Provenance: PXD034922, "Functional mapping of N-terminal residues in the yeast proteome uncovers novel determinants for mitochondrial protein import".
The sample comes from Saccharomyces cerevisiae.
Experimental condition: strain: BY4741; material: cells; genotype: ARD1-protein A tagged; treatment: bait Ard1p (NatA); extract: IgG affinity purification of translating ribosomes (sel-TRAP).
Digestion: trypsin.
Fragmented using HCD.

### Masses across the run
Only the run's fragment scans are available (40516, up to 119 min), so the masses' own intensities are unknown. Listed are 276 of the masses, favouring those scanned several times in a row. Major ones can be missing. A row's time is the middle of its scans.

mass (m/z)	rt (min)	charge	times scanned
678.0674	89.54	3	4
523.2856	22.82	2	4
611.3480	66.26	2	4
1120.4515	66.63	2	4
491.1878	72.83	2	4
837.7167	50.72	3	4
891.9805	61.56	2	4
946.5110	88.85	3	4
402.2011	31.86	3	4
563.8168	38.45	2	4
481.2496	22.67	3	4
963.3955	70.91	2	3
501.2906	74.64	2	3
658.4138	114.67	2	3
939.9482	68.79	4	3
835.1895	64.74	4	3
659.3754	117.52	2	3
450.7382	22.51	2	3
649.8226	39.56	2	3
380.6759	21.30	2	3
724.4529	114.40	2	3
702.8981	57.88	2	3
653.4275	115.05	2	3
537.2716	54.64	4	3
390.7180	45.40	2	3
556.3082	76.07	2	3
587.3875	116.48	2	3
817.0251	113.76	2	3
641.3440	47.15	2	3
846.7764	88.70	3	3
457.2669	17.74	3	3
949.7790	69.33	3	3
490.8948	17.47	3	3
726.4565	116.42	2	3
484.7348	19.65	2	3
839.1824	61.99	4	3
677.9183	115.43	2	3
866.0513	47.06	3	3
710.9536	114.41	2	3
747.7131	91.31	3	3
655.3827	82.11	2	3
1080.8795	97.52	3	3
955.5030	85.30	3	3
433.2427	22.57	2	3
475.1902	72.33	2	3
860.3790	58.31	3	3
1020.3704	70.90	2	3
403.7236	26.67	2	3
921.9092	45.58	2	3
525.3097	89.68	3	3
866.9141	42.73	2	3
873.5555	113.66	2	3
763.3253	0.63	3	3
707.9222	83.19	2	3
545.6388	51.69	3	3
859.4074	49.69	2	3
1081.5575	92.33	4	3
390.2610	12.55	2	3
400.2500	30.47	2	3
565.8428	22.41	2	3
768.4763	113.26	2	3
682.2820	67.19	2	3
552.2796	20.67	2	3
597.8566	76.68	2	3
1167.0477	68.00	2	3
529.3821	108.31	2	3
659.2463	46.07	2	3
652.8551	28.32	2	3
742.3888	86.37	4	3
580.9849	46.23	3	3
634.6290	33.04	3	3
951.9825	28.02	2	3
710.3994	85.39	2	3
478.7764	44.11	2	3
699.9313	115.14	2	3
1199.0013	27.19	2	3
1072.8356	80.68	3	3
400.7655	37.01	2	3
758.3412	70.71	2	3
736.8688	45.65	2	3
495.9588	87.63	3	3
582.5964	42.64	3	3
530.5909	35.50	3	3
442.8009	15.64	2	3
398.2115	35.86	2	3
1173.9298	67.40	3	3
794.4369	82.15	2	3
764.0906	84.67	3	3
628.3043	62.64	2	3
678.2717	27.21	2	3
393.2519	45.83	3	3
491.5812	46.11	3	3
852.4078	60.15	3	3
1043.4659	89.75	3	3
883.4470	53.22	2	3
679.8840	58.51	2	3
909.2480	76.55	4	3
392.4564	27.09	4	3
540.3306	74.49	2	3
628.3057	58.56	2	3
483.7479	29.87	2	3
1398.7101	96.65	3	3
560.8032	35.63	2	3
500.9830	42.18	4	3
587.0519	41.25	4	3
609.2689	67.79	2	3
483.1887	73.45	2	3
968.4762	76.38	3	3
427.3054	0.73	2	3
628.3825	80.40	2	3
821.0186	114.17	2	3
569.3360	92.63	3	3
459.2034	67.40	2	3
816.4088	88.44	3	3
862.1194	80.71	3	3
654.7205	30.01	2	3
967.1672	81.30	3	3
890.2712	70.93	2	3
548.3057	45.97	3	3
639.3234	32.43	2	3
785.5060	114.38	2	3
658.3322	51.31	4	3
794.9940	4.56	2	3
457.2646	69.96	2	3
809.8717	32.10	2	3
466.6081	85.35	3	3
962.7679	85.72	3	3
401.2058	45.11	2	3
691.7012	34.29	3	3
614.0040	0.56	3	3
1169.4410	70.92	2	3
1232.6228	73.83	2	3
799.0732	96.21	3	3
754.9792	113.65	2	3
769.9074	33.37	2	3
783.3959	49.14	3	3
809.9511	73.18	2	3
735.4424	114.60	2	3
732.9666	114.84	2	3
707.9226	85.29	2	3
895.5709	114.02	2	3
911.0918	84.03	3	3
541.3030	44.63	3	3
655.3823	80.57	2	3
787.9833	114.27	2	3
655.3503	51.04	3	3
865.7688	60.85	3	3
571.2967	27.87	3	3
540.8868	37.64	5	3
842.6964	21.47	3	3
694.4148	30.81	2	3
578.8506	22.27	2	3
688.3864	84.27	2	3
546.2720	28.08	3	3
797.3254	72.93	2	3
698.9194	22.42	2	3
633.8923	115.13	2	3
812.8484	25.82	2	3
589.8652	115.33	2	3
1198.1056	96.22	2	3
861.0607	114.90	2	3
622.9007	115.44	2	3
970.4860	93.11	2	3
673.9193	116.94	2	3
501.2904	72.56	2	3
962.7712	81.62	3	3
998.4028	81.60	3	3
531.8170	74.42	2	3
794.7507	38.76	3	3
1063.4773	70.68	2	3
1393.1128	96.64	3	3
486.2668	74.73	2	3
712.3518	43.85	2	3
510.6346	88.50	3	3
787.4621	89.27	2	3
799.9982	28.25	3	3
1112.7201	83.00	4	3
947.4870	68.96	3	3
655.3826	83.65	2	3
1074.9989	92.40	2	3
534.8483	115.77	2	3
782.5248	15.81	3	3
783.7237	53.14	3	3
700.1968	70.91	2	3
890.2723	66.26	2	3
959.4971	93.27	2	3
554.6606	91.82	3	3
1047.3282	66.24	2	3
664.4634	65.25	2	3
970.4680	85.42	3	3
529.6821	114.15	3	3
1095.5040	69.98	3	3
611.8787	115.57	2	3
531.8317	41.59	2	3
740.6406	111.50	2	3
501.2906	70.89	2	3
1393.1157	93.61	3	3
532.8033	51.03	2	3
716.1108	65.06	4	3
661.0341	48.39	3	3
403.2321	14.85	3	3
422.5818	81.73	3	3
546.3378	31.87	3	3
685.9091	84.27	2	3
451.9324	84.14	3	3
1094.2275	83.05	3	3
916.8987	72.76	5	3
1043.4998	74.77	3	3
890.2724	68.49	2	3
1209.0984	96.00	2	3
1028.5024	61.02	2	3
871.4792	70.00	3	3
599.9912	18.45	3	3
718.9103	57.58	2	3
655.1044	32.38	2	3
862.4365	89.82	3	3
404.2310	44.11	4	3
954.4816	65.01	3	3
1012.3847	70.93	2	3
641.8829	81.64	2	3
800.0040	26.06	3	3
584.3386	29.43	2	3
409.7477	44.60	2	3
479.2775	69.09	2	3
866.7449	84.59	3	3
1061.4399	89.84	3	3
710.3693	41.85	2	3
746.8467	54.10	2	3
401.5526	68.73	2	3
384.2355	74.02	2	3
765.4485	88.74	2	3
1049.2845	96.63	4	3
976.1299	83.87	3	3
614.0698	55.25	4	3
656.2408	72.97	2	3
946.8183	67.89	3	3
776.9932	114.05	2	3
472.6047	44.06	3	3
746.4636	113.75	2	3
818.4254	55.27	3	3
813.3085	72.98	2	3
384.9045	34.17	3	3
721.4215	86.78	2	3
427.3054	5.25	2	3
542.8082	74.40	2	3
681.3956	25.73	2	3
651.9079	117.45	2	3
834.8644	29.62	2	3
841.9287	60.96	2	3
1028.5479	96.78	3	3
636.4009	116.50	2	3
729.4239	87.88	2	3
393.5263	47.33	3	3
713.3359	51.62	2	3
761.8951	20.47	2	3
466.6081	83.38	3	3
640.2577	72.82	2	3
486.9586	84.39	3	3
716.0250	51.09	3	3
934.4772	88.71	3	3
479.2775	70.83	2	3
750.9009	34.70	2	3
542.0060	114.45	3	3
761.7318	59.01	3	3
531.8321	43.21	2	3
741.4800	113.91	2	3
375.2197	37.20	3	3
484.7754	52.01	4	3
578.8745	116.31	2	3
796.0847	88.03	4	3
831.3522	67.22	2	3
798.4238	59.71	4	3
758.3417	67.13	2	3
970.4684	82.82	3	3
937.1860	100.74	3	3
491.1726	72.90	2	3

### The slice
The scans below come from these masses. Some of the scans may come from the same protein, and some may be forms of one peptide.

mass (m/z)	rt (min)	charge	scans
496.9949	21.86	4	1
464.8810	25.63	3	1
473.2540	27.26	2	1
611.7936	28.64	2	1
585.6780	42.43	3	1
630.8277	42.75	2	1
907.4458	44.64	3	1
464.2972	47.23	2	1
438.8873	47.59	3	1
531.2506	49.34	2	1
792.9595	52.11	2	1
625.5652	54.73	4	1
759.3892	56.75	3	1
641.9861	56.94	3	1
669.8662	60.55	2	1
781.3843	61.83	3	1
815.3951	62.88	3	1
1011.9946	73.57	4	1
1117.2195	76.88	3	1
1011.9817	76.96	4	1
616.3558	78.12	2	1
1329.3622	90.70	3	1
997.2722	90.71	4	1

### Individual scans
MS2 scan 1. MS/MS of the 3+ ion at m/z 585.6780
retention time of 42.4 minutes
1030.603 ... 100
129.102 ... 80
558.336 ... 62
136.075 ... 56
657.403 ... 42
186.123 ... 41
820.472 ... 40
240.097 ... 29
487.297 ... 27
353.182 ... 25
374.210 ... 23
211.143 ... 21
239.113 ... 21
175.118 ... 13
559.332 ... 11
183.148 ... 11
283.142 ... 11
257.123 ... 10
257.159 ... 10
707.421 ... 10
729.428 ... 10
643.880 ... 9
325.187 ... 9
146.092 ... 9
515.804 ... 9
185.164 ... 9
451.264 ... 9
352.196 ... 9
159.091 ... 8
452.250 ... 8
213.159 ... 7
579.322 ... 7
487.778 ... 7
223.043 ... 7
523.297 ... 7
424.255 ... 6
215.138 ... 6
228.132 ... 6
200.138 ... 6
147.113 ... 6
Sequence: QQIVAGKPLYVAIAQR
Estimated probability: 99%
Also possible: none close
Peak assignments:
1030.603 ... 100 [y9]
129.102 ... 80 [?]
558.336 ... 62 [y5]
136.075 ... 56 [immonium Y]
657.403 ... 42 [y6]
186.123 ... 41 [internal-GK]
820.472 ... 40 [y7]
240.097 ... 29 [b2-NH3]
487.297 ... 27 [y4]
353.182 ... 25 [b3-NH3]
374.210 ... 23 [y3]
211.143 ... 21 [internal-PL]
239.113 ... 21 [b2-H2O]
175.118 ... 13 [y1]
559.332 ... 11 [?]
183.148 ... 11 [internal-PL-CO]
283.142 ... 11 [?]
257.123 ... 10 [b2]
257.159 ... 10 [internal-AGK]
707.421 ... 10 [b7-H2O]
729.428 ... 10 [?]
643.880 ... 9 [y12++]
325.187 ... 9 [?]
146.092 ... 9 [?]
515.804 ... 9 [y9++]
185.164 ... 9 [internal-IV-CO]
451.264 ... 9 [b4-H2O]
352.196 ... 9 [b3-H2O]
159.091 ... 8 [?]
452.250 ... 8 [b4-NH3]
213.159 ... 7 [internal-IV]
579.322 ... 7 [b6-H2O]
487.778 ... 7 [?]
223.043 ... 7 [?]
523.297 ... 7 [?]
424.255 ... 6 [?]
215.138 ... 6 [?]
228.132 ... 6 [internal-VAG]
200.138 ... 6 [?]
147.113 ... 6 [?]

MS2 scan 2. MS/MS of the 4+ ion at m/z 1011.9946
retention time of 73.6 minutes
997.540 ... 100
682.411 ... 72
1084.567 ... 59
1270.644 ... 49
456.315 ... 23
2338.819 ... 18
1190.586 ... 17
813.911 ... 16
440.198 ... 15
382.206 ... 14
Sequence: AGPTMAMAQNPWNAVMHLGHSNGTVSLWSPSMPEPLVK selected as M+1
Estimated probability: 50%
Also possible: AGPTMAMAQNPWNAVMHLGHSN[Deamidated]GTVSLWSPSMPEPLVK (confidence 5%)
Peak assignments (top candidate):
997.540 ... 100 [y9]
682.411 ... 72 [y6]
1084.567 ... 59 [y10]
1270.644 ... 49 [y11]
456.315 ... 23 [y4]
2338.819 ... 18 [?]
1190.586 ... 17 [?]
813.911 ... 16 [?]
440.198 ... 15 [b5-H2O]
382.206 ... 14 [?]

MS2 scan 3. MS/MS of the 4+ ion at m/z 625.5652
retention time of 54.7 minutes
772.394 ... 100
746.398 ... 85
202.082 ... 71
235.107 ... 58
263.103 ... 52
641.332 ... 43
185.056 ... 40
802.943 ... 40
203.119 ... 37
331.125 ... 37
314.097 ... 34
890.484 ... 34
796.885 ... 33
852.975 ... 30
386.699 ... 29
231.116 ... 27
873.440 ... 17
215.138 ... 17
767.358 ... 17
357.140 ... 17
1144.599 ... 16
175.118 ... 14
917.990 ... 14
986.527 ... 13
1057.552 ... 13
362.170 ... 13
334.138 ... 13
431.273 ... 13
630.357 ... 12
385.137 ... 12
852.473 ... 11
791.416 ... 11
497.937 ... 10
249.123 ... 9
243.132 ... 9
Sequence: SNEADFMVLPLHSALTPEDQKR selected as M+1
Estimated probability: 99%
Also possible: none close
Peak assignments:
772.394 ... 100 [y6]
746.398 ... 85 [y13++]
202.082 ... 71 [b2]
235.107 ... 58 [internal-DF-CO]
263.103 ... 52 [internal-DF]
641.332 ... 43 [y11++]
185.056 ... 40 [b2-NH3]
802.943 ... 40 [y14++]
203.119 ... 37 [internal-MV-CO]
331.125 ... 37 [b3]
314.097 ... 34 [b3-NH3]
890.484 ... 34 [?]
796.885 ... 33 [?]
852.975 ... 30 [y15++ M+1]
386.699 ... 29 [y6++]
231.116 ... 27 [internal-MV]
873.440 ... 17 [y7]
215.138 ... 17 [internal-LT]
767.358 ... 17 [?]
357.140 ... 17 [?]
1144.599 ... 16 [y10]
175.118 ... 14 [y1]
917.990 ... 14 [y16++]
986.527 ... 13 [y8]
1057.552 ... 13 [y9]
362.170 ... 13 [?]
334.138 ... 13 [internal-ADF]
431.273 ... 13 [y3]
630.357 ... 12 [?]
385.137 ... 12 [b4-NH3]
852.473 ... 11 [y15++]
791.416 ... 11 [?]
497.937 ... 10 [y13+++]
249.123 ... 9 [?]
243.132 ... 9 [?]

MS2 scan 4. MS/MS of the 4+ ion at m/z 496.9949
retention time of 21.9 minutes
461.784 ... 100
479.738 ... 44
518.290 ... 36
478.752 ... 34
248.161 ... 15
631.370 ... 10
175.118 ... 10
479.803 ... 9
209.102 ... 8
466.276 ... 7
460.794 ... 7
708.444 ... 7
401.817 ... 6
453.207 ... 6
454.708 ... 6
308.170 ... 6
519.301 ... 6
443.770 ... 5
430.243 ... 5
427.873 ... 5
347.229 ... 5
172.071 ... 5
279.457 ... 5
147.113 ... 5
Sequence: GNHKQDEVSTEELGNVTK
Estimated probability: 90%
Also possible: none close
Peak assignments:
461.784 ... 100 [?]
479.738 ... 44 [?]
518.290 ... 36 [y5]
478.752 ... 34 [?]
248.161 ... 15 [y2]
631.370 ... 10 [y6]
175.118 ... 10 [?]
479.803 ... 9 [?]
209.102 ... 8 [?]
466.276 ... 7 [?]
460.794 ... 7 [?]
708.444 ... 7 [?]
401.817 ... 6 [?]
453.207 ... 6 [?]
454.708 ... 6 [b8++]
308.170 ... 6 [?]
519.301 ... 6 [?]
443.770 ... 5 [?]
430.243 ... 5 [?]
427.873 ... 5 [?]
347.229 ... 5 [y3]
172.071 ... 5 [b2]
279.457 ... 5 [?]
147.113 ... 5 [y1]

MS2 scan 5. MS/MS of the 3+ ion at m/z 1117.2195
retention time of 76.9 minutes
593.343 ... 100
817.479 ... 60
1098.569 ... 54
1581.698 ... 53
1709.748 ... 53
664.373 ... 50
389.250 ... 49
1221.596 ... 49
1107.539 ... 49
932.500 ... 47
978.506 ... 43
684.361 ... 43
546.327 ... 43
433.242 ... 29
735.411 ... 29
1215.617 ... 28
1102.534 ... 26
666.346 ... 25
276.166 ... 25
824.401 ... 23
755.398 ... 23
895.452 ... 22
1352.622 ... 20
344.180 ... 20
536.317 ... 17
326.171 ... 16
Sequence: LTEIGVSSDEALLALQQNDMNENEAAGFLTR
Estimated probability: 90%
Also possible: none close
Peak assignments:
593.343 ... 100 [y5]
817.479 ... 60 [?]
1098.569 ... 54 [?]
1581.698 ... 53 [y14]
1709.748 ... 53 [y15]
664.373 ... 50 [y6]
389.250 ... 49 [y3]
1221.596 ... 49 [y11]
1107.539 ... 49 [y10]
932.500 ... 47 [?]
978.506 ... 43 [y9]
684.361 ... 43 [?]
546.327 ... 43 [?]
433.242 ... 29 [?]
735.411 ... 29 [y7]
1215.617 ... 28 [b12]
1102.534 ... 26 [b11]
666.346 ... 25 [?]
276.166 ... 25 [y2]
824.401 ... 23 [?]
755.398 ... 23 [?]
895.452 ... 22 [?]
1352.622 ... 20 [y12]
344.180 ... 20 [b3]
536.317 ... 17 [y4]
326.171 ... 16 [b3-H2O]

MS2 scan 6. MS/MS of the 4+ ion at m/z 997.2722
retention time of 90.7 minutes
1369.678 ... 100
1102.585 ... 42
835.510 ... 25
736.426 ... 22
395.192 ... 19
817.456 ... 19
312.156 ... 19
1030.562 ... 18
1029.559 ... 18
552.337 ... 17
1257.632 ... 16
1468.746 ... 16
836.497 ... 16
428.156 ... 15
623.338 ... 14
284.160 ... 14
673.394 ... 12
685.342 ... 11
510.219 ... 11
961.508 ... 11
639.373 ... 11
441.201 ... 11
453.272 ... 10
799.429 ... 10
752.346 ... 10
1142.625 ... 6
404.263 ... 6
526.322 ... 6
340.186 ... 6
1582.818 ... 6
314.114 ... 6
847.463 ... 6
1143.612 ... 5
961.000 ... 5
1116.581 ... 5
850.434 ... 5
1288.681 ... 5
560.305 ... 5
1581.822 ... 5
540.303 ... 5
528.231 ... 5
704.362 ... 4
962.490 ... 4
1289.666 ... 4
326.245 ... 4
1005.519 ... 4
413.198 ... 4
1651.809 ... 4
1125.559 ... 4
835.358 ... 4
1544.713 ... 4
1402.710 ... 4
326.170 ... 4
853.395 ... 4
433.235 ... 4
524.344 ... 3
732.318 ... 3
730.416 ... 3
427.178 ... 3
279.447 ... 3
Sequence: VLIEAFGSPEVDPVDTIPVSPLELVPFYDQSIDTKR
Estimated probability: 90%
Also possible: none close
Peak assignments:
1369.678 ... 100 [y11]
1102.585 ... 42 [y19++]
835.510 ... 25 [?]
736.426 ... 22 [?]
395.192 ... 19 [?]
817.456 ... 19 [b8]
312.156 ... 19 [internal-VDP]
1030.562 ... 18 [?]
1029.559 ... 18 [?]
552.337 ... 17 [internal-PLELV]
1257.632 ... 16 [b12]
1468.746 ... 16 [y12]
836.497 ... 16 [?]
428.156 ... 15 [?]
623.338 ... 14 [internal-PVDTIP]
284.160 ... 14 [internal-PVS]
673.394 ... 12 [b6]
685.342 ... 11 [y11++]
510.219 ... 11 [?]
961.508 ... 11 [y16++ M+1]
639.373 ... 11 [?]
441.201 ... 11 [internal-PEVD]
453.272 ... 10 [internal-PLEL]
799.429 ... 10 [b8-H2O]
752.346 ... 10 [?]
1142.625 ... 6 [b11]
404.263 ... 6 [y3]
526.322 ... 6 [b5]
340.186 ... 6 [internal-PLE]
1582.818 ... 6 [y13 M+1]
314.114 ... 6 [?]
847.463 ... 6 [y7]
1143.612 ... 5 [?]
961.000 ... 5 [y16++]
1116.581 ... 5 [?]
850.434 ... 5 [?]
1288.681 ... 5 [?]
560.305 ... 5 [?]
1581.822 ... 5 [y13]
540.303 ... 5 [?]
528.231 ... 5 [?]
704.362 ... 4 [?]
962.490 ... 4 [y8]
1289.666 ... 4 [?]
326.245 ... 4 [b3]
1005.519 ... 4 [?]
413.198 ... 4 [?]
1651.809 ... 4 [b16-H2O]
1125.559 ... 4 [y9]
835.358 ... 4 [?]
1544.713 ... 4 [?]
1402.710 ... 4 [?]
326.170 ... 4 [internal-PEV]
853.395 ... 4 [?]
433.235 ... 4 [?]
524.344 ... 3 [?]
732.318 ... 3 [?]
730.416 ... 3 [b7]
427.178 ... 3 [?]
279.447 ... 3 [?]

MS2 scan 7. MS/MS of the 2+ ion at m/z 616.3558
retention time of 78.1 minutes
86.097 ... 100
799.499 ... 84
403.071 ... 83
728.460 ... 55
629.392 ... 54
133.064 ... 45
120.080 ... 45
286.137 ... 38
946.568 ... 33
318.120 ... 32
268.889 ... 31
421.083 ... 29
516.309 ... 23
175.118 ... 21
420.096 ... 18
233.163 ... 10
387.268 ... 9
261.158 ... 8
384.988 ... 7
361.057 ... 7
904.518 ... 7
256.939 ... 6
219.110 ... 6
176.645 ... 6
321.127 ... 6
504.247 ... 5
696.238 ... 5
Sequence: GDLFAVLEIVR
Estimated probability: 99%
Also possible: none close
Peak assignments:
86.097 ... 100 [immonium L/I]
799.499 ... 84 [y7]
403.071 ... 83 [?]
728.460 ... 55 [y6]
629.392 ... 54 [y5]
133.064 ... 45 [?]
120.080 ... 45 [immonium F]
286.137 ... 38 [b3]
946.568 ... 33 [y8]
318.120 ... 32 [?]
268.889 ... 31 [?]
421.083 ... 29 [?]
516.309 ... 23 [y4]
175.118 ... 21 [y1]
420.096 ... 18 [?]
233.163 ... 10 [internal-LF-CO]
387.268 ... 9 [y3]
261.158 ... 8 [internal-LF]
384.988 ... 7 [?]
361.057 ... 7 [?]
904.518 ... 7 [?]
256.939 ... 6 [?]
219.110 ... 6 [internal-FA]
176.645 ... 6 [?]
321.127 ... 6 [?]
504.247 ... 5 [b5]
696.238 ... 5 [?]

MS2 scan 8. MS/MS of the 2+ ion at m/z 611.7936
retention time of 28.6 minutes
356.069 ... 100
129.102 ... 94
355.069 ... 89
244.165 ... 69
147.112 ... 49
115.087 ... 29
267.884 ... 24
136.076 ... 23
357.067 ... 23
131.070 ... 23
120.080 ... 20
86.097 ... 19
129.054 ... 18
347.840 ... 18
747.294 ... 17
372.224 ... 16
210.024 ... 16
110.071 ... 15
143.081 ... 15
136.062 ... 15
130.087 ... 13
Sequence: unassigned

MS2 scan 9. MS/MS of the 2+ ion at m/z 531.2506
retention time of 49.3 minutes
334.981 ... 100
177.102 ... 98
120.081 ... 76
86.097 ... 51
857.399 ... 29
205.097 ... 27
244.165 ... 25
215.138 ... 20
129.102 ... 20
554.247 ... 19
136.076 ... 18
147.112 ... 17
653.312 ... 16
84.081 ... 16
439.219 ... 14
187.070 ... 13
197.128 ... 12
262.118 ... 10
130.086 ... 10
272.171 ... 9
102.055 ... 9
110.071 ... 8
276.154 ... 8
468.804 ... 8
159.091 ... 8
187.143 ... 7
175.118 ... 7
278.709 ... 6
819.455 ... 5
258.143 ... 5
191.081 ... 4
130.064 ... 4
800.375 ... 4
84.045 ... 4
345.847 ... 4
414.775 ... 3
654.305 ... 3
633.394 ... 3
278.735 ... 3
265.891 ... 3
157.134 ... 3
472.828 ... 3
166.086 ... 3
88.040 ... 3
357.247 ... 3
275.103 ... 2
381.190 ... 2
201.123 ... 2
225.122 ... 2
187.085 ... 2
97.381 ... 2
Sequence: GFGFVN[Deamidated]YEK
Estimated probability: 99%
Also possible: none close
Peak assignments:
334.981 ... 100 [?]
177.102 ... 98 [a2]
120.081 ... 76 [immonium F]
86.097 ... 51 [?]
857.399 ... 29 [y7]
205.097 ... 27 [b2]
244.165 ... 25 [?]
215.138 ... 20 [?]
129.102 ... 20 [y1-H2O]
554.247 ... 19 [y4]
136.076 ... 18 [immonium Y]
147.112 ... 17 [y1]
653.312 ... 16 [y5]
84.081 ... 16 [immonium K-NH3]
439.219 ... 14 [y3]
187.070 ... 13 [?]
197.128 ... 12 [?]
262.118 ... 10 [b3]
130.086 ... 10 [y1-NH3]
272.171 ... 9 [?]
102.055 ... 9 [immonium E]
110.071 ... 8 [?]
276.154 ... 8 [y2]
468.804 ... 8 [?]
159.091 ... 8 [?]
187.143 ... 7 [?]
175.118 ... 7 [?]
278.709 ... 6 [?]
819.455 ... 5 [?]
258.143 ... 5 [y2-H2O]
191.081 ... 4 [?]
130.064 ... 4 [?]
800.375 ... 4 [y6]
84.045 ... 4 [immonium E-H2O]
345.847 ... 4 [?]
414.775 ... 3 [?]
654.305 ... 3 [?]
633.394 ... 3 [?]
278.735 ... 3 [?]
265.891 ... 3 [?]
157.134 ... 3 [?]
472.828 ... 3 [?]
166.086 ... 3 [?]
88.040 ... 3 [?]
357.247 ... 3 [?]
275.103 ... 2 [?]
381.190 ... 2 [?]
201.123 ... 2 [?]
225.122 ... 2 [?]
187.085 ... 2 [b2-H2O]
97.381 ... 2 [?]

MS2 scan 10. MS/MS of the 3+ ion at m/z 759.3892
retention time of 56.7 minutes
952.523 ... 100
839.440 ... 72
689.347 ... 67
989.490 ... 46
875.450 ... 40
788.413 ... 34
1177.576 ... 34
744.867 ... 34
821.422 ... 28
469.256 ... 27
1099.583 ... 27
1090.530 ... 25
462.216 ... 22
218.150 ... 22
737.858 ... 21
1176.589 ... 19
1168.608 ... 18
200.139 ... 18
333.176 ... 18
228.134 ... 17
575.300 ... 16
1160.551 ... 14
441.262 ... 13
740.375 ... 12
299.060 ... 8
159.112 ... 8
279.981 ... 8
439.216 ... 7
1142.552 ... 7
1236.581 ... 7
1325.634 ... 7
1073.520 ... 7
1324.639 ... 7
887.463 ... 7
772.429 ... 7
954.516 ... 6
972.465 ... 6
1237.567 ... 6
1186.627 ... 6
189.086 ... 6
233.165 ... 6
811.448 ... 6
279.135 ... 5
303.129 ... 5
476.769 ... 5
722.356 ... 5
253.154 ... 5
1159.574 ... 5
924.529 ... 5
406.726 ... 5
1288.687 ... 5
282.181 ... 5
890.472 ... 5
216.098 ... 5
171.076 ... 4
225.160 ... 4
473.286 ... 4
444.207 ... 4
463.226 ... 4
Sequence: AFIHPSSVLFSTNSVNLEDAK
Estimated probability: 99%
Also possible: none close
Peak assignments:
952.523 ... 100 [b9]
839.440 ... 72 [b8]
689.347 ... 67 [y6]
989.490 ... 46 [y9]
875.450 ... 40 [y8]
788.413 ... 34 [y7]
1177.576 ... 34 [y11]
744.867 ... 34 [b14++]
821.422 ... 28 [b8-H2O]
469.256 ... 27 [b4]
1099.583 ... 27 [b10]
1090.530 ... 25 [y10]
462.216 ... 22 [y4]
218.150 ... 22 [y2]
737.858 ... 21 [?]
1176.589 ... 19 [?]
1168.608 ... 18 [b11-H2O]
200.139 ... 18 [y2-H2O]
333.176 ... 18 [y3]
228.134 ... 17 [internal-NL]
575.300 ... 16 [y5]
1160.551 ... 14 [y11-NH3]
441.262 ... 13 [a4]
740.375 ... 12 [b7]
299.060 ... 8 [?]
159.112 ... 8 [?]
279.981 ... 8 [?]
439.216 ... 7 [?]
1142.552 ... 7 [?]
1236.581 ... 7 [?]
1325.634 ... 7 [y12 M+1]
1073.520 ... 7 [y10-NH3]
1324.639 ... 7 [y12]
887.463 ... 7 [?]
772.429 ... 7 [?]
954.516 ... 6 [?]
972.465 ... 6 [y9-NH3]
1237.567 ... 6 [?]
1186.627 ... 6 [b11]
189.086 ... 6 [internal-ST]
233.165 ... 6 [?]
811.448 ... 6 [a8]
279.135 ... 5 [?]
303.129 ... 5 [internal-STN]
476.769 ... 5 [b9++]
722.356 ... 5 [b7-H2O]
253.154 ... 5 [?]
1159.574 ... 5 [y11-H2O]
924.529 ... 5 [a9]
406.726 ... 5 [?]
1288.687 ... 5 [?]
282.181 ... 5 [?]
890.472 ... 5 [?]
216.098 ... 5 [internal-TN]
171.076 ... 4 [internal-ST-H2O]
225.160 ... 4 [?]
473.286 ... 4 [?]
444.207 ... 4 [y4-H2O]
463.226 ... 4 [?]

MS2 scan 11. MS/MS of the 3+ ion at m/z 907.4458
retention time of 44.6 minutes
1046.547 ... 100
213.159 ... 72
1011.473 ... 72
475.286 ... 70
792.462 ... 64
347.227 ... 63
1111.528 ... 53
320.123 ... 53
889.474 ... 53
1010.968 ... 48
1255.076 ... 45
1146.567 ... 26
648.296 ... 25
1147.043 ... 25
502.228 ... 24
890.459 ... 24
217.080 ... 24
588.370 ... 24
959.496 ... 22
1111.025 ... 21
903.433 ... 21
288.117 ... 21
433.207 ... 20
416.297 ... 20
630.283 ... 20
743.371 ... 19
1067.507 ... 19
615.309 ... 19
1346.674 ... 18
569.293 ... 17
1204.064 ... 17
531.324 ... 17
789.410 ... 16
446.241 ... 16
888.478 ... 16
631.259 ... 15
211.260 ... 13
Sequence: VLTDASLSQSNEENSVSAVEEDKIR
Estimated probability: 99%
Also possible: none close
Peak assignments:
1046.547 ... 100 [y9]
213.159 ... 72 [b2]
1011.473 ... 72 [y18++ M+1]
475.286 ... 70 [?]
792.462 ... 64 [?]
347.227 ... 63 [?]
1111.528 ... 53 [y20++ M+1]
320.123 ... 53 [?]
889.474 ... 53 [?]
1010.968 ... 48 [y18++]
1255.076 ... 45 [?]
1146.567 ... 26 [y21++]
648.296 ... 25 [?]
1147.043 ... 25 [?]
502.228 ... 24 [?]
890.459 ... 24 [?]
217.080 ... 24 [?]
588.370 ... 24 [?]
959.496 ... 22 [?]
1111.025 ... 21 [y20++]
903.433 ... 21 [y16++]
288.117 ... 21 [internal-TDA]
433.207 ... 20 [?]
416.297 ... 20 [y3]
630.283 ... 20 [?]
743.371 ... 19 [?]
1067.507 ... 19 [y19++]
615.309 ... 19 [?]
1346.674 ... 18 [y12]
569.293 ... 17 [b6-H2O]
1204.064 ... 17 [y22++]
531.324 ... 17 [y4]
789.410 ... 16 [y6]
446.241 ... 16 [?]
888.478 ... 16 [y7]
631.259 ... 15 [?]
211.260 ... 13 [?]

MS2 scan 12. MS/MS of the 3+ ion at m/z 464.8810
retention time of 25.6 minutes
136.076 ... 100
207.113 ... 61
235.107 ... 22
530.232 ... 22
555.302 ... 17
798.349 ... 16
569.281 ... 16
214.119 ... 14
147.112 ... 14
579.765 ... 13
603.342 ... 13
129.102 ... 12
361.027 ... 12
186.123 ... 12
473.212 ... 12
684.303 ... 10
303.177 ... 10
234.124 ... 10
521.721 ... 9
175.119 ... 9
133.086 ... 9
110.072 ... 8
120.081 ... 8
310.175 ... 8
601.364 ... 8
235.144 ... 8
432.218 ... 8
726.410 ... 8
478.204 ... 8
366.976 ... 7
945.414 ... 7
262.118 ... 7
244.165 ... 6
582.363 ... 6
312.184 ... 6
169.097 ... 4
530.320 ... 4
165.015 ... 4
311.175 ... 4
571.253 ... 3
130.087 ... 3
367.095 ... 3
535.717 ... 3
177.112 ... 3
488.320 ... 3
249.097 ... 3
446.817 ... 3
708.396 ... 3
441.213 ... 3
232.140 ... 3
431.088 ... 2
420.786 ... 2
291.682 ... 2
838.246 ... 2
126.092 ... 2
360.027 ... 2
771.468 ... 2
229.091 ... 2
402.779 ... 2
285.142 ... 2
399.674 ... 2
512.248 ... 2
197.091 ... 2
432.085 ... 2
Sequence: AYVNFNDHEAGR
Estimated probability: 99%
Also possible: none close
Peak assignments:
136.076 ... 100 [immonium Y]
207.113 ... 61 [a2]
235.107 ... 22 [b2]
530.232 ... 22 [y9++]
555.302 ... 17 [?]
798.349 ... 16 [y7]
569.281 ... 16 [y5]
214.119 ... 14 [internal-VN]
147.112 ... 14 [?]
579.765 ... 13 [y10++]
603.342 ... 13 [?]
129.102 ... 12 [?]
361.027 ... 12 [?]
186.123 ... 12 [internal-VN-CO]
473.212 ... 12 [y8++]
684.303 ... 10 [y6]
303.177 ... 10 [y3]
234.124 ... 10 [internal-NF-CO]
521.721 ... 9 [y9-NH3++]
175.119 ... 9 [y1]
133.086 ... 9 [?]
110.072 ... 8 [immonium H]
120.081 ... 8 [immonium F]
310.175 ... 8 [?]
601.364 ... 8 [?]
235.144 ... 8 [?]
432.218 ... 8 [y4]
726.410 ... 8 [?]
478.204 ... 8 [?]
366.976 ... 7 [?]
945.414 ... 7 [y8]
262.118 ... 7 [internal-NF]
244.165 ... 6 [?]
582.363 ... 6 [?]
312.184 ... 6 [?]
169.097 ... 4 [?]
530.320 ... 4 [?]
165.015 ... 4 [?]
311.175 ... 4 [?]
571.253 ... 3 [y10-NH3++]
130.087 ... 3 [?]
367.095 ... 3 [?]
535.717 ... 3 [?]
177.112 ... 3 [?]
488.320 ... 3 [?]
249.097 ... 3 [?]
446.817 ... 3 [?]
708.396 ... 3 [?]
441.213 ... 3 [?]
232.140 ... 3 [y2]
431.088 ... 2 [?]
420.786 ... 2 [?]
291.682 ... 2 [?]
838.246 ... 2 [?]
126.092 ... 2 [?]
360.027 ... 2 [?]
771.468 ... 2 [?]
229.091 ... 2 [?]
402.779 ... 2 [?]
285.142 ... 2 [y5++]
399.674 ... 2 [y7++]
512.248 ... 2 [?]
197.091 ... 2 [?]
432.085 ... 2 [?]

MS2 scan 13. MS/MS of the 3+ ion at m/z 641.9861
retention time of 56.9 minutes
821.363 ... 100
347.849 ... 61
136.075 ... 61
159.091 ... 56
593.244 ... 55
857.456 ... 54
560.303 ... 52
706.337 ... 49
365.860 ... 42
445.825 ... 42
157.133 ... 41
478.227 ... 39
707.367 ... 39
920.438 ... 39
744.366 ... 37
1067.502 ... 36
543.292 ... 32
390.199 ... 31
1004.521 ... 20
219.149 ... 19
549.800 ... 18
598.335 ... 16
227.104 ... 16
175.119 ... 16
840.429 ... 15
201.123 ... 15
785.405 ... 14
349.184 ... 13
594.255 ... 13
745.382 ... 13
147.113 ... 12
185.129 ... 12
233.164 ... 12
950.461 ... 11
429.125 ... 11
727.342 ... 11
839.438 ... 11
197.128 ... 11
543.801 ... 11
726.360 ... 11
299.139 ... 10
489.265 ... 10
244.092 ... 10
Sequence: KVWENSIFVDLDESSR
Estimated probability: 99%
Also possible: none close
Peak assignments:
821.363 ... 100 [y7]
347.849 ... 61 [?]
136.075 ... 61 [?]
159.091 ... 56 [immonium W]
593.244 ... 55 [?]
857.456 ... 54 [b7]
560.303 ... 52 [?]
706.337 ... 49 [y6]
365.860 ... 42 [?]
445.825 ... 42 [?]
157.133 ... 41 [?]
478.227 ... 39 [y4]
707.367 ... 39 [?]
920.438 ... 39 [y8]
744.366 ... 37 [b6]
1067.502 ... 36 [y9]
543.292 ... 32 [b4]
390.199 ... 31 [?]
1004.521 ... 20 [b8]
219.149 ... 19 [?]
549.800 ... 18 [?]
598.335 ... 16 [?]
227.104 ... 16 [?]
175.119 ... 16 [y1]
840.429 ... 15 [b7-NH3]
201.123 ... 15 [internal-SI]
785.405 ... 14 [?]
349.184 ... 13 [y3]
594.255 ... 13 [?]
745.382 ... 13 [?]
147.113 ... 12 [?]
185.129 ... 12 [?]
233.164 ... 12 [?]
950.461 ... 11 [?]
429.125 ... 11 [?]
727.342 ... 11 [b6-NH3]
839.438 ... 11 [b7-H2O]
197.128 ... 11 [?]
543.801 ... 11 [?]
726.360 ... 11 [b6-H2O]
299.139 ... 10 [?]
489.265 ... 10 [?]
244.092 ... 10 [internal-EN]

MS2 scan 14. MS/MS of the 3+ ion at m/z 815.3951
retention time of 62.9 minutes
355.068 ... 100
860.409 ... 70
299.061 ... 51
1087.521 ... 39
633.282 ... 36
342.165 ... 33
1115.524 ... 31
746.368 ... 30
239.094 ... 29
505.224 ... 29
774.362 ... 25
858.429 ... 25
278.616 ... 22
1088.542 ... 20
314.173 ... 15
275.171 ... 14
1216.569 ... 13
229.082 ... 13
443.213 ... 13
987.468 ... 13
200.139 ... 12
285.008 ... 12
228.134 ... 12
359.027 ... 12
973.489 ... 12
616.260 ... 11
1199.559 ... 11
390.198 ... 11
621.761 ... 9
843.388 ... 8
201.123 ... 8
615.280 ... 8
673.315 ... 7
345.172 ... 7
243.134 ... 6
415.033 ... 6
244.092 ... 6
Sequence: [Acetyl]-ADITDKTAEQLENLNIQDDQK
Estimated probability: 99%
Also possible: none close
Peak assignments:
355.068 ... 100 [?]
860.409 ... 70 [y7]
299.061 ... 51 [?]
1087.521 ... 39 [y9]
633.282 ... 36 [y5]
342.165 ... 33 [b3]
1115.524 ... 31 [b10]
746.368 ... 30 [y6]
239.094 ... 29 [?]
505.224 ... 29 [y4]
774.362 ... 25 [?]
858.429 ... 25 [b8]
278.616 ... 22 [?]
1088.542 ... 20 [?]
314.173 ... 15 [a3]
275.171 ... 14 [y2]
1216.569 ... 13 [y10]
229.082 ... 13 [b2]
443.213 ... 13 [b4]
987.468 ... 13 [b9]
200.139 ... 12 [internal-NL-CO]
285.008 ... 12 [?]
228.134 ... 12 [internal-NL]
359.027 ... 12 [?]
973.489 ... 12 [y8]
616.260 ... 11 [y5-NH3]
1199.559 ... 11 [y10-NH3]
390.198 ... 11 [y3]
621.761 ... 9 [?]
843.388 ... 8 [y7-NH3]
201.123 ... 8 [?]
615.280 ... 8 [y5-H2O]
673.315 ... 7 [?]
345.172 ... 7 [?]
243.134 ... 6 [internal-LE]
415.033 ... 6 [?]
244.092 ... 6 [internal-EN]

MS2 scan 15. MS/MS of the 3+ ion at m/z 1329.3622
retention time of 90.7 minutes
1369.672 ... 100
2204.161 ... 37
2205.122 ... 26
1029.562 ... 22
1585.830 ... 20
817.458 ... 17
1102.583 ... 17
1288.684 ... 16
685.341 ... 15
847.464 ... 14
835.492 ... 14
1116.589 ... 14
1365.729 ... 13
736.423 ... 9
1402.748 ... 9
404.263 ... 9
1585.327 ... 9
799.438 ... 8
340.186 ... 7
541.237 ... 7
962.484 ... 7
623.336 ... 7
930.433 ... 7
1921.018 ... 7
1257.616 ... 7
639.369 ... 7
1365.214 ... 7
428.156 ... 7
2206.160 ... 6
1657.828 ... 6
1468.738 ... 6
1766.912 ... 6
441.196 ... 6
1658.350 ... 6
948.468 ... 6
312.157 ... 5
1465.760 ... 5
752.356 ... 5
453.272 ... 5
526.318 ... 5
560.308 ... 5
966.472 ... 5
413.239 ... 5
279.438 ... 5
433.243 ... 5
Same neutral mass as scan 6, in a different charge state and at about the same time. The peaks in common include that scan's b12, y3, y7, y8, y11, y11++, y12 and y19++.
Sequence: VLIEAFGSPEVDPVDTIPVSPLELVPFYDQSIDTKR
Estimated probability: 90%
Also possible: none close
Peak assignments:
1369.672 ... 100 [y11]
2204.161 ... 37 [y19]
2205.122 ... 26 [?]
1029.562 ... 22 [?]
1585.830 ... 20 [y28++ M+1]
817.458 ... 17 [b8]
1102.583 ... 17 [y19++]
1288.684 ... 16 [?]
685.341 ... 15 [y11++]
847.464 ... 14 [y7]
835.492 ... 14 [?]
1116.589 ... 14 [?]
1365.729 ... 13 [?]
736.423 ... 9 [?]
1402.748 ... 9 [?]
404.263 ... 9 [y3]
1585.327 ... 9 [y28++]
799.438 ... 8 [b8-H2O]
340.186 ... 7 [internal-PLE]
541.237 ... 7 [?]
962.484 ... 7 [y8]
623.336 ... 7 [internal-PVDTIP]
930.433 ... 7 [?]
1921.018 ... 7 [y16]
1257.616 ... 7 [b12]
639.369 ... 7 [?]
1365.214 ... 7 [y24++]
428.156 ... 7 [?]
2206.160 ... 6 [?]
1657.828 ... 6 [?]
1468.738 ... 6 [y12]
1766.912 ... 6 [?]
441.196 ... 6 [internal-PEVD]
1658.350 ... 6 [?]
948.468 ... 6 [?]
312.157 ... 5 [internal-VDP]
1465.760 ... 5 [?]
752.356 ... 5 [?]
453.272 ... 5 [internal-PLEL]
526.318 ... 5 [b5]
560.308 ... 5 [?]
966.472 ... 5 [?]
413.239 ... 5 [?]
279.438 ... 5 [?]
433.243 ... 5 [?]

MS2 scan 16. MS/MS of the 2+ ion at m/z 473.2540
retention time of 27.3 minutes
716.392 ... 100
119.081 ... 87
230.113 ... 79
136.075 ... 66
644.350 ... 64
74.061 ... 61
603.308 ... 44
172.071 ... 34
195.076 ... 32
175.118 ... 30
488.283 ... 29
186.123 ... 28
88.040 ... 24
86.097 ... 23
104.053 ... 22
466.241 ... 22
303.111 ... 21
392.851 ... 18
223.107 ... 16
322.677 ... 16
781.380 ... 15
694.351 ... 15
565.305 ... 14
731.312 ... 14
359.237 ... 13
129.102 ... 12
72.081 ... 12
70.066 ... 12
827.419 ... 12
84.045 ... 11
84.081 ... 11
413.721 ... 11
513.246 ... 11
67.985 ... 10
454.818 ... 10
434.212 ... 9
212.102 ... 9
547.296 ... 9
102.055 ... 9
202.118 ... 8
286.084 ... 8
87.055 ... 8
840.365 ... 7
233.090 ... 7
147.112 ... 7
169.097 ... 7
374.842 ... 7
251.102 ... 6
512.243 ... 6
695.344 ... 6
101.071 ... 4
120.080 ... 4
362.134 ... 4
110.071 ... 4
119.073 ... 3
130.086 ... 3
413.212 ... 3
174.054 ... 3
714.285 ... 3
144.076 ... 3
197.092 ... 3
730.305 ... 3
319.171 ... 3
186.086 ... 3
Sequence: TQLDEAIR
Estimated probability: 99%
Also possible: none close
Peak assignments:
716.392 ... 100 [y6]
119.081 ... 87 [?]
230.113 ... 79 [b2]
136.075 ... 66 [?]
644.350 ... 64 [?]
74.061 ... 61 [a1]
603.308 ... 44 [y5]
172.071 ... 34 [?]
195.076 ... 32 [?]
175.118 ... 30 [y1]
488.283 ... 29 [y4]
186.123 ... 28 [?]
88.040 ... 24 [immonium D]
86.097 ... 23 [immonium L/I]
104.053 ... 22 [?]
466.241 ... 22 [?]
303.111 ... 21 [?]
392.851 ... 18 [?]
223.107 ... 16 [?]
322.677 ... 16 [?]
781.380 ... 15 [?]
694.351 ... 15 [?]
565.305 ... 14 [?]
731.312 ... 14 [?]
359.237 ... 13 [y3]
129.102 ... 12 [?]
72.081 ... 12 [?]
70.066 ... 12 [?]
827.419 ... 12 [y7-NH3]
84.045 ... 11 [immonium E-H2O]
84.081 ... 11 [?]
413.721 ... 11 [y7-H2O++]
513.246 ... 11 [?]
67.985 ... 10 [?]
454.818 ... 10 [?]
434.212 ... 9 [?]
212.102 ... 9 [b2-H2O]
547.296 ... 9 [?]
102.055 ... 9 [immonium E]
202.118 ... 8 [a2]
286.084 ... 8 [?]
87.055 ... 8 [?]
840.365 ... 7 [?]
233.090 ... 7 [?]
147.112 ... 7 [?]
169.097 ... 7 [?]
374.842 ... 7 [?]
251.102 ... 6 [?]
512.243 ... 6 [?]
695.344 ... 6 [?]
101.071 ... 4 [immonium Q]
120.080 ... 4 [?]
362.134 ... 4 [?]
110.071 ... 4 [?]
119.073 ... 3 [?]
130.086 ... 3 [?]
413.212 ... 3 [?]
174.054 ... 3 [?]
714.285 ... 3 [?]
144.076 ... 3 [?]
197.092 ... 3 [?]
730.305 ... 3 [?]
319.171 ... 3 [?]
186.086 ... 3 [?]

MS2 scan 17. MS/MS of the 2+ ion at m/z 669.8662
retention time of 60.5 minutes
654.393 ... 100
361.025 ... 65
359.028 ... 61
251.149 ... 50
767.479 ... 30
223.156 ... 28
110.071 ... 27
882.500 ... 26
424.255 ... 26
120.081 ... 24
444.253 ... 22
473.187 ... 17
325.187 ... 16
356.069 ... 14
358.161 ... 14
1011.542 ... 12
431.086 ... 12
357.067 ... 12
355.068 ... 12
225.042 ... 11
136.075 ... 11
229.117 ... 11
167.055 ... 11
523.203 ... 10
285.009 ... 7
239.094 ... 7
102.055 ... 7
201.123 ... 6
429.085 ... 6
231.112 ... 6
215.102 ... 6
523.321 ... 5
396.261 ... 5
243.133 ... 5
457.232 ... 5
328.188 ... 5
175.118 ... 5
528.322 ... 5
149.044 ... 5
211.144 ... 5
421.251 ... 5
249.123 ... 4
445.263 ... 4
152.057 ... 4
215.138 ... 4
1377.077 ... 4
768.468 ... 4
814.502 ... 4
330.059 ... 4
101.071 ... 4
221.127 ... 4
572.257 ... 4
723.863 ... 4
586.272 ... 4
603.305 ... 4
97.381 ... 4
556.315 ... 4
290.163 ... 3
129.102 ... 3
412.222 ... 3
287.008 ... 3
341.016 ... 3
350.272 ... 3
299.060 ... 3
Sequence: VDLEDLPLPATR
Estimated probability: 99%
Also possible: none close
Peak assignments:
654.393 ... 100 [y6]
361.025 ... 65 [?]
359.028 ... 61 [?]
251.149 ... 50 [?]
767.479 ... 30 [y7]
223.156 ... 28 [?]
110.071 ... 27 [?]
882.500 ... 26 [y8]
424.255 ... 26 [?]
120.081 ... 24 [?]
444.253 ... 22 [y4]
473.187 ... 17 [internal-DLED]
325.187 ... 16 [?]
356.069 ... 14 [?]
358.161 ... 14 [internal-DLE]
1011.542 ... 12 [y9]
431.086 ... 12 [?]
357.067 ... 12 [?]
355.068 ... 12 [?]
225.042 ... 11 [?]
136.075 ... 11 [?]
229.117 ... 11 [?]
167.055 ... 11 [?]
523.203 ... 10 [?]
285.009 ... 7 [?]
239.094 ... 7 [?]
102.055 ... 7 [immonium E]
201.123 ... 6 [?]
429.085 ... 6 [?]
231.112 ... 6 [?]
215.102 ... 6 [b2]
523.321 ... 5 [?]
396.261 ... 5 [?]
243.133 ... 5 [?]
457.232 ... 5 [b4]
328.188 ... 5 [b3]
175.118 ... 5 [y1]
528.322 ... 5 [?]
149.044 ... 5 [?]
211.144 ... 5 [?]
421.251 ... 5 [?]
249.123 ... 4 [?]
445.263 ... 4 [?]
152.057 ... 4 [?]
215.138 ... 4 [?]
1377.077 ... 4 [?]
768.468 ... 4 [?]
814.502 ... 4 [?]
330.059 ... 4 [?]
101.071 ... 4 [?]
221.127 ... 4 [?]
572.257 ... 4 [b5]
723.863 ... 4 [?]
586.272 ... 4 [?]
603.305 ... 4 [?]
97.381 ... 4 [?]
556.315 ... 4 [?]
290.163 ... 3 [?]
129.102 ... 3 [?]
412.222 ... 3 [?]
287.008 ... 3 [?]
341.016 ... 3 [?]
350.272 ... 3 [?]
299.060 ... 3 [?]

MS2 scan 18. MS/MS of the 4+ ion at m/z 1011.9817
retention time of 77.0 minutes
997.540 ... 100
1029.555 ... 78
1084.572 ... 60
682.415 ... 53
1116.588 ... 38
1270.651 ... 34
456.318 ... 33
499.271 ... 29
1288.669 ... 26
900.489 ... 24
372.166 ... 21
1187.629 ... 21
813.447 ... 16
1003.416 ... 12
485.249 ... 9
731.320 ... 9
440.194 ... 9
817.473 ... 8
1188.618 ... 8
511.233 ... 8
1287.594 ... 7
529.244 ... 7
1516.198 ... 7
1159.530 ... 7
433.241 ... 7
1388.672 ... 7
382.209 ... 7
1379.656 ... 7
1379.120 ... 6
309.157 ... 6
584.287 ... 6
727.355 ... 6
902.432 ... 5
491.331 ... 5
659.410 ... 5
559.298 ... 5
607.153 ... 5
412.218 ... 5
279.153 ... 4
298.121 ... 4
Sequence: AGPTMAMAQNPWNAVMHLGHSN[Deamidated]GTVSLWSPSMPEPLVK
Estimated probability: 55%
Also possible: AGPTMAMAQN[Deamidated]PWNAVMHLGHSNGTVSLWSPSMPEPLVK (confidence 15%); AGPTMAMAQNPWN[Deamidated]AVMHLGHSNGTVSLWSPSMPEPLVK (confidence 10%); AGPTMAMAQNPWNAVMHLGHSNGTVSLWSPSMPEPLVK selected as M+1 (confidence 5%)
Peak assignments (top candidate):
997.540 ... 100 [y9]
1029.555 ... 78 [?]
1084.572 ... 60 [y10]
682.415 ... 53 [y6]
1116.588 ... 38 [?]
1270.651 ... 34 [y11]
456.318 ... 33 [y4]
499.271 ... 29 [y9++]
1288.669 ... 26 [?]
900.489 ... 24 [y8]
372.166 ... 21 [internal-WNA]
1187.629 ... 21 [?]
813.447 ... 16 [y7]
1003.416 ... 12 [?]
485.249 ... 9 [?]
731.320 ... 9 [b8]
440.194 ... 9 [b5-H2O]
817.473 ... 8 [?]
1188.618 ... 8 [?]
511.233 ... 8 [b6-H2O]
1287.594 ... 7 [?]
529.244 ... 7 [b6]
1516.198 ... 7 [b29-NH3++]
1159.530 ... 7 [?]
433.241 ... 7 [?]
1388.672 ... 7 [?]
382.209 ... 7 [?]
1379.656 ... 7 [?]
1379.120 ... 6 [?]
309.157 ... 6 [b4-H2O]
584.287 ... 6 [?]
727.355 ... 6 [?]
902.432 ... 5 [?]
491.331 ... 5 [?]
659.410 ... 5 [?]
559.298 ... 5 [?]
607.153 ... 5 [?]
412.218 ... 5 [?]
279.153 ... 4 [?]
298.121 ... 4 [?]

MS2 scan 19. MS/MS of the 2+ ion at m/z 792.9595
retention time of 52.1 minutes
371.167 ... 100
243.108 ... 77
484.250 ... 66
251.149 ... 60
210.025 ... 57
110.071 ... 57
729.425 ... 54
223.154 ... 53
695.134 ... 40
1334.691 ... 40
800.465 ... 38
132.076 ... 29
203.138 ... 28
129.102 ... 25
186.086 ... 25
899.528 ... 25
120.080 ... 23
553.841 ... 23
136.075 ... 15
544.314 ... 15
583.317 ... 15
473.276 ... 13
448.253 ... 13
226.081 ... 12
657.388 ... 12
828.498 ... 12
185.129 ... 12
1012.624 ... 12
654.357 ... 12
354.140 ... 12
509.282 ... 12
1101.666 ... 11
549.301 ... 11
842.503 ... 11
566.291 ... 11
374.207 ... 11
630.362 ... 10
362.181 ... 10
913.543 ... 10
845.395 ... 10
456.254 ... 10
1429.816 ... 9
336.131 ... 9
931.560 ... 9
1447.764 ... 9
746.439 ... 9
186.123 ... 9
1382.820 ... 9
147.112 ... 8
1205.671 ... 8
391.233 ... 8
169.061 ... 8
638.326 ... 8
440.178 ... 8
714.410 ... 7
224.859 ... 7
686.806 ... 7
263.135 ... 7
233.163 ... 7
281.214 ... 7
Sequence: NQQIVAGKPLYVAIA
Estimated probability: 99%
Also possible: none close
Peak assignments:
371.167 ... 100 [b3]
243.108 ... 77 [b2]
484.250 ... 66 [b4]
251.149 ... 60 [?]
210.025 ... 57 [?]
110.071 ... 57 [?]
729.425 ... 54 [?]
223.154 ... 53 [?]
695.134 ... 40 [?]
1334.691 ... 40 [?]
800.465 ... 38 [?]
132.076 ... 29 [?]
203.138 ... 28 [y2]
129.102 ... 25 [?]
186.086 ... 25 [?]
899.528 ... 25 [?]
120.080 ... 23 [?]
553.841 ... 23 [?]
136.075 ... 15 [immonium Y]
544.314 ... 15 [internal-PLYVA]
583.317 ... 15 [b5]
473.276 ... 13 [internal-PLYV]
448.253 ... 13 [?]
226.081 ... 12 [b2-NH3]
657.388 ... 12 [?]
828.498 ... 12 [?]
185.129 ... 12 [y2-H2O]
1012.624 ... 12 [?]
654.357 ... 12 [b6]
354.140 ... 12 [b3-NH3]
509.282 ... 12 [?]
1101.666 ... 11 [y11]
549.301 ... 11 [?]
842.503 ... 11 [?]
566.291 ... 11 [b5-NH3]
374.207 ... 11 [internal-PLY]
630.362 ... 10 [?]
362.181 ... 10 [?]
913.543 ... 10 [?]
845.395 ... 10 [?]
456.254 ... 10 [a4]
1429.816 ... 9 [?]
336.131 ... 9 [?]
931.560 ... 9 [y9]
1447.764 ... 9 [?]
746.439 ... 9 [y7]
186.123 ... 9 [?]
1382.820 ... 9 [?]
147.112 ... 8 [?]
1205.671 ... 8 [?]
391.233 ... 8 [?]
169.061 ... 8 [?]
638.326 ... 8 [?]
440.178 ... 8 [?]
714.410 ... 7 [?]
224.859 ... 7 [?]
686.806 ... 7 [?]
263.135 ... 7 [?]
233.163 ... 7 [?]
281.214 ... 7 [?]

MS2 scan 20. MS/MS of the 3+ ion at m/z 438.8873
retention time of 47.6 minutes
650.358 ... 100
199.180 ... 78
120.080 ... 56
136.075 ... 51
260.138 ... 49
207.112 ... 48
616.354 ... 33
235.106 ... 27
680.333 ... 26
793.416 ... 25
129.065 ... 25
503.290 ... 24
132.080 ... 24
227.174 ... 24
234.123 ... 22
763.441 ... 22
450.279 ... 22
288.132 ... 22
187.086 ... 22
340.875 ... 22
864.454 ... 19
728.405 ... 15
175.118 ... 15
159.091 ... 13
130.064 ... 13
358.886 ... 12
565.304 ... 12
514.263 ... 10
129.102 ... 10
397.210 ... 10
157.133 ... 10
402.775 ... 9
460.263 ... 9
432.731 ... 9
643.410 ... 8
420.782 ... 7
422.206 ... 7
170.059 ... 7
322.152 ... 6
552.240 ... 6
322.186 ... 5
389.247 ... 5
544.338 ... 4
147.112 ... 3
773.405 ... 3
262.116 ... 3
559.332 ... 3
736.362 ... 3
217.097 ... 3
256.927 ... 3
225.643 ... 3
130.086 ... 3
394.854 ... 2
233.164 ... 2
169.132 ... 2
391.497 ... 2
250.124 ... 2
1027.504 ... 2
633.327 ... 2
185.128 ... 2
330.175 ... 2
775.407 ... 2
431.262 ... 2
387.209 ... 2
Sequence: TWYALDDFRK
Estimated probability: 99%
Also possible: none close
Peak assignments:
650.358 ... 100 [?]
199.180 ... 78 [?]
120.080 ... 56 [immonium F]
136.075 ... 51 [immonium Y]
260.138 ... 49 [a2]
207.112 ... 48 [?]
616.354 ... 33 [?]
235.106 ... 27 [?]
680.333 ... 26 [y5]
793.416 ... 25 [y6]
129.065 ... 25 [?]
503.290 ... 24 [?]
132.080 ... 24 [?]
227.174 ... 24 [?]
234.123 ... 22 [?]
763.441 ... 22 [?]
450.279 ... 22 [y3]
288.132 ... 22 [b2]
187.086 ... 22 [?]
340.875 ... 22 [?]
864.454 ... 19 [y7]
728.405 ... 15 [?]
175.118 ... 15 [?]
159.091 ... 13 [immonium W]
130.064 ... 13 [?]
358.886 ... 12 [?]
565.304 ... 12 [y4]
514.263 ... 10 [y8++]
129.102 ... 10 [y1-H2O]
397.210 ... 10 [y6++]
157.133 ... 10 [?]
402.775 ... 9 [?]
460.263 ... 9 [?]
432.731 ... 9 [y7++]
643.410 ... 8 [?]
420.782 ... 7 [?]
422.206 ... 7 [?]
170.059 ... 7 [?]
322.152 ... 6 [?]
552.240 ... 6 [?]
322.186 ... 5 [?]
389.247 ... 5 [?]
544.338 ... 4 [?]
147.112 ... 3 [y1]
773.405 ... 3 [?]
262.116 ... 3 [?]
559.332 ... 3 [?]
736.362 ... 3 [?]
217.097 ... 3 [?]
256.927 ... 3 [?]
225.643 ... 3 [y3++]
130.086 ... 3 [y1-NH3]
394.854 ... 2 [?]
233.164 ... 2 [?]
169.132 ... 2 [?]
391.497 ... 2 [?]
250.124 ... 2 [?]
1027.504 ... 2 [y8]
633.327 ... 2 [?]
185.128 ... 2 [?]
330.175 ... 2 [?]
775.407 ... 2 [y6-H2O]
431.262 ... 2 [?]
387.209 ... 2 [?]

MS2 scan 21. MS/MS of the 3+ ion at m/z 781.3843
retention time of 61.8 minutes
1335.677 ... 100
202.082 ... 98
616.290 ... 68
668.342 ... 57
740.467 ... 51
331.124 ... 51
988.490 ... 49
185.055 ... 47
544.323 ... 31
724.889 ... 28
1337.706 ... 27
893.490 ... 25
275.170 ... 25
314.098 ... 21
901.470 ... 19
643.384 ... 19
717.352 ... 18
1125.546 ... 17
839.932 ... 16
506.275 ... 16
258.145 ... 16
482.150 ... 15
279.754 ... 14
Sequence: SNEADFMVLPLHSALTPEDQK
Estimated probability: 99%
Also possible: none close
Peak assignments:
1335.677 ... 100 [y12]
202.082 ... 98 [b2]
616.290 ... 68 [y5]
668.342 ... 57 [y12++]
740.467 ... 51 [?]
331.124 ... 51 [b3]
988.490 ... 49 [y9]
185.055 ... 47 [b2-NH3]
544.323 ... 31 [?]
724.889 ... 28 [y13++]
1337.706 ... 27 [?]
893.490 ... 25 [?]
275.170 ... 25 [y2]
314.098 ... 21 [b3-NH3]
901.470 ... 19 [y8]
643.384 ... 19 [?]
717.352 ... 18 [?]
1125.546 ... 17 [y10]
839.932 ... 16 [y15++]
506.275 ... 16 [?]
258.145 ... 16 [y2-NH3]
482.150 ... 15 [?]
279.754 ... 14 [?]

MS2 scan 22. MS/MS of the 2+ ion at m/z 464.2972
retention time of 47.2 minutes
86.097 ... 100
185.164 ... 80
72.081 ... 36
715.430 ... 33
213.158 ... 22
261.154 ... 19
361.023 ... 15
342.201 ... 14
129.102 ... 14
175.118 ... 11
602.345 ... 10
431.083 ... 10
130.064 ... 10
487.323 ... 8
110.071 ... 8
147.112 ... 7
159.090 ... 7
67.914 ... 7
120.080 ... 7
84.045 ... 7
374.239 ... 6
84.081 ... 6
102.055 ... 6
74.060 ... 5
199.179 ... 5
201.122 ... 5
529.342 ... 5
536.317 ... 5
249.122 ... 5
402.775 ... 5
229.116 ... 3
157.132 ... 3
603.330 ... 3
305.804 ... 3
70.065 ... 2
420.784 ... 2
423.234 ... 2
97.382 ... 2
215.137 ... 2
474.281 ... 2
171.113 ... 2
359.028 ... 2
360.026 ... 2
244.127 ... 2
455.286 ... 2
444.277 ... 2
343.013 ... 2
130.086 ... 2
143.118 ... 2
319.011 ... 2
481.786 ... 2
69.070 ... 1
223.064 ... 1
Sequence: VIIDIINK
Estimated probability: 99%
Also possible: none close
Peak assignments:
86.097 ... 100 [immonium L/I]
185.164 ... 80 [a2]
72.081 ... 36 [immonium V]
715.430 ... 33 [y6]
213.158 ... 22 [b2]
261.154 ... 19 [y2]
361.023 ... 15 [?]
342.201 ... 14 [internal-IID]
129.102 ... 14 [y1-H2O]
175.118 ... 11 [?]
602.345 ... 10 [y5]
431.083 ... 10 [?]
130.064 ... 10 [?]
487.323 ... 8 [y4]
110.071 ... 8 [?]
147.112 ... 7 [y1]
159.090 ... 7 [?]
67.914 ... 7 [?]
120.080 ... 7 [?]
84.045 ... 7 [?]
374.239 ... 6 [y3]
84.081 ... 6 [immonium K-NH3]
102.055 ... 6 [?]
74.060 ... 5 [?]
199.179 ... 5 [?]
201.122 ... 5 [internal-ID-CO]
529.342 ... 5 [?]
536.317 ... 5 [?]
249.122 ... 5 [?]
402.775 ... 5 [?]
229.116 ... 3 [internal-ID]
157.132 ... 3 [?]
603.330 ... 3 [?]
305.804 ... 3 [?]
70.065 ... 2 [?]
420.784 ... 2 [?]
423.234 ... 2 [?]
97.382 ... 2 [?]
215.137 ... 2 [?]
474.281 ... 2 [?]
171.113 ... 2 [?]
359.028 ... 2 [?]
360.026 ... 2 [?]
244.127 ... 2 [y2-NH3]
455.286 ... 2 [prec-H2O++]
444.277 ... 2 [?]
343.013 ... 2 [?]
130.086 ... 2 [y1-NH3]
143.118 ... 2 [?]
319.011 ... 2 [?]
481.786 ... 2 [?]
69.070 ... 1 [?]
223.064 ... 1 [?]

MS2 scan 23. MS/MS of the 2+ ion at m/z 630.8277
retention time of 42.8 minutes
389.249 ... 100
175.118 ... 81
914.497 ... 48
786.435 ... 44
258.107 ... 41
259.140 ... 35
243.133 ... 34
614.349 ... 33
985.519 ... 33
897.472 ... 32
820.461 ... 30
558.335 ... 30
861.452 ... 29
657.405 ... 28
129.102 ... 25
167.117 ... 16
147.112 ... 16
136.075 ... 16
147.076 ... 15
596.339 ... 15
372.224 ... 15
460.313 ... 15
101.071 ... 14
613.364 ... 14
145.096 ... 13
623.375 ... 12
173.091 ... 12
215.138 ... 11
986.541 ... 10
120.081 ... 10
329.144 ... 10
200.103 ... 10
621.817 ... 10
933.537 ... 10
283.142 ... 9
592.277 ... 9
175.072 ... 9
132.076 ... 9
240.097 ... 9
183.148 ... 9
Sequence: SSTAQYYSILK
Estimated probability: 99%
Also possible: none close
Peak assignments:
389.249 ... 100 [?]
175.118 ... 81 [?]
914.497 ... 48 [y7]
786.435 ... 44 [y6]
258.107 ... 41 [b3-H2O]
259.140 ... 35 [?]
243.133 ... 34 [?]
614.349 ... 33 [?]
985.519 ... 33 [y8]
897.472 ... 32 [y7-NH3]
820.461 ... 30 [?]
558.335 ... 30 [?]
861.452 ... 29 [?]
657.405 ... 28 [?]
129.102 ... 25 [y1-H2O]
167.117 ... 16 [?]
147.112 ... 16 [y1]
136.075 ... 16 [immonium Y]
147.076 ... 15 [a2]
596.339 ... 15 [?]
372.224 ... 15 [?]
460.313 ... 15 [y4]
101.071 ... 14 [immonium Q]
613.364 ... 14 [?]
145.096 ... 13 [?]
623.375 ... 12 [y5]
173.091 ... 12 [?]
215.138 ... 11 [?]
986.541 ... 10 [?]
120.081 ... 10 [?]
329.144 ... 10 [b4-H2O]
200.103 ... 10 [?]
621.817 ... 10 [prec-H2O++]
933.537 ... 10 [?]
283.142 ... 9 [?]
592.277 ... 9 [?]
175.072 ... 9 [b2]
132.076 ... 9 [?]
240.097 ... 9 [?]
183.148 ... 9 [?]

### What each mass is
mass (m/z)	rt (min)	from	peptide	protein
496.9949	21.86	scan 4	GNHKQDEVSTEELGNVTK	BRE5
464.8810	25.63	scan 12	AYVNFNDHEAGR	PAB1
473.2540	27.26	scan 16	TQLDEAIR	YLR419W
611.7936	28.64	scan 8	not assigned	-
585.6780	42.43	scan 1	QQIVAGKPLYVAIAQR	PAB1
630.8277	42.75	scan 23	SSTAQYYSILK	YLR419W
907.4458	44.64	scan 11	VLTDASLSQSNEENSVSAVEEDKIR	BRE5
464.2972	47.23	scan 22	VIIDIINK	YLR419W
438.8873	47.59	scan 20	TWYALDDFRK	YLR419W
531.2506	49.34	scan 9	GFGFVN[Deamidated]YEK	PAB1
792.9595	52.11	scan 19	NQQIVAGKPLYVAIA	PAB1
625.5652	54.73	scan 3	SNEADFMVLPLHSALTPEDQKR selected as M+1	YLR419W
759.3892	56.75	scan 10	AFIHPSSVLFSTNSVNLEDAK	YLR419W
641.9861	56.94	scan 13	KVWENSIFVDLDESSR	YLR419W
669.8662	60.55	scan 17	VDLEDLPLPATR	YLR419W
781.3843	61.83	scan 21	SNEADFMVLPLHSALTPEDQK	YLR419W
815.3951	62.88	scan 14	[Acetyl]-ADITDKTAEQLENLNIQDDQK	PAB1
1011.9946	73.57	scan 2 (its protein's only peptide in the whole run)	AGPTMAMAQNPWNAVMHLGHSNGTVSLWSPSMPEPLVK selected as M+1 (uncertain)	UTP7, if the peptide is right (rests on one peptide)
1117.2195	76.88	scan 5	LTEIGVSSDEALLALQQNDMNENEAAGFLTR	YLR419W
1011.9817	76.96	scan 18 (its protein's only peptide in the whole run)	AGPTMAMAQNPWNAVMHLGHSN[Deamidated]GTVSLWSPSMPEPLVK (uncertain)	UTP7 (rests on one peptide)
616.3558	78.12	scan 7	GDLFAVLEIVR	YLR419W
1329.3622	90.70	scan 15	VLIEAFGSPEVDPVDTIPVSPLELVPFYDQSIDTKR	MNN1
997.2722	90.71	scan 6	VLIEAFGSPEVDPVDTIPVSPLELVPFYDQSIDTKR	MNN1

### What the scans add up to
- Scans 1, 9, 12, 14 and 19: 5 peptides of Polyadenylate-binding protein, cytoplasmic and nuclear (PAB1, P04147). These scans cover residues 2-22, 82-93, 260-268 and 383-399 of its 577 residues.
- Scans 3, 5, 7, 10, 13, 16, 17, 20, 21, 22 and 23: 11 peptides of Putative ATP-dependent RNA helicase YLR419W (YLR419W, Q06698). These scans cover residues 164-173, 261-276, 375-405, 612-619, 887-908, 1128-1138, 1168-1178, 1271-1303 and 1394-1401 of its 1435 residues.
- Scans 4 and 11: 2 peptides of UBP3-associated protein BRE5 (BRE5, P53741). These scans cover residues 149-173 and 244-261 of its 515 residues.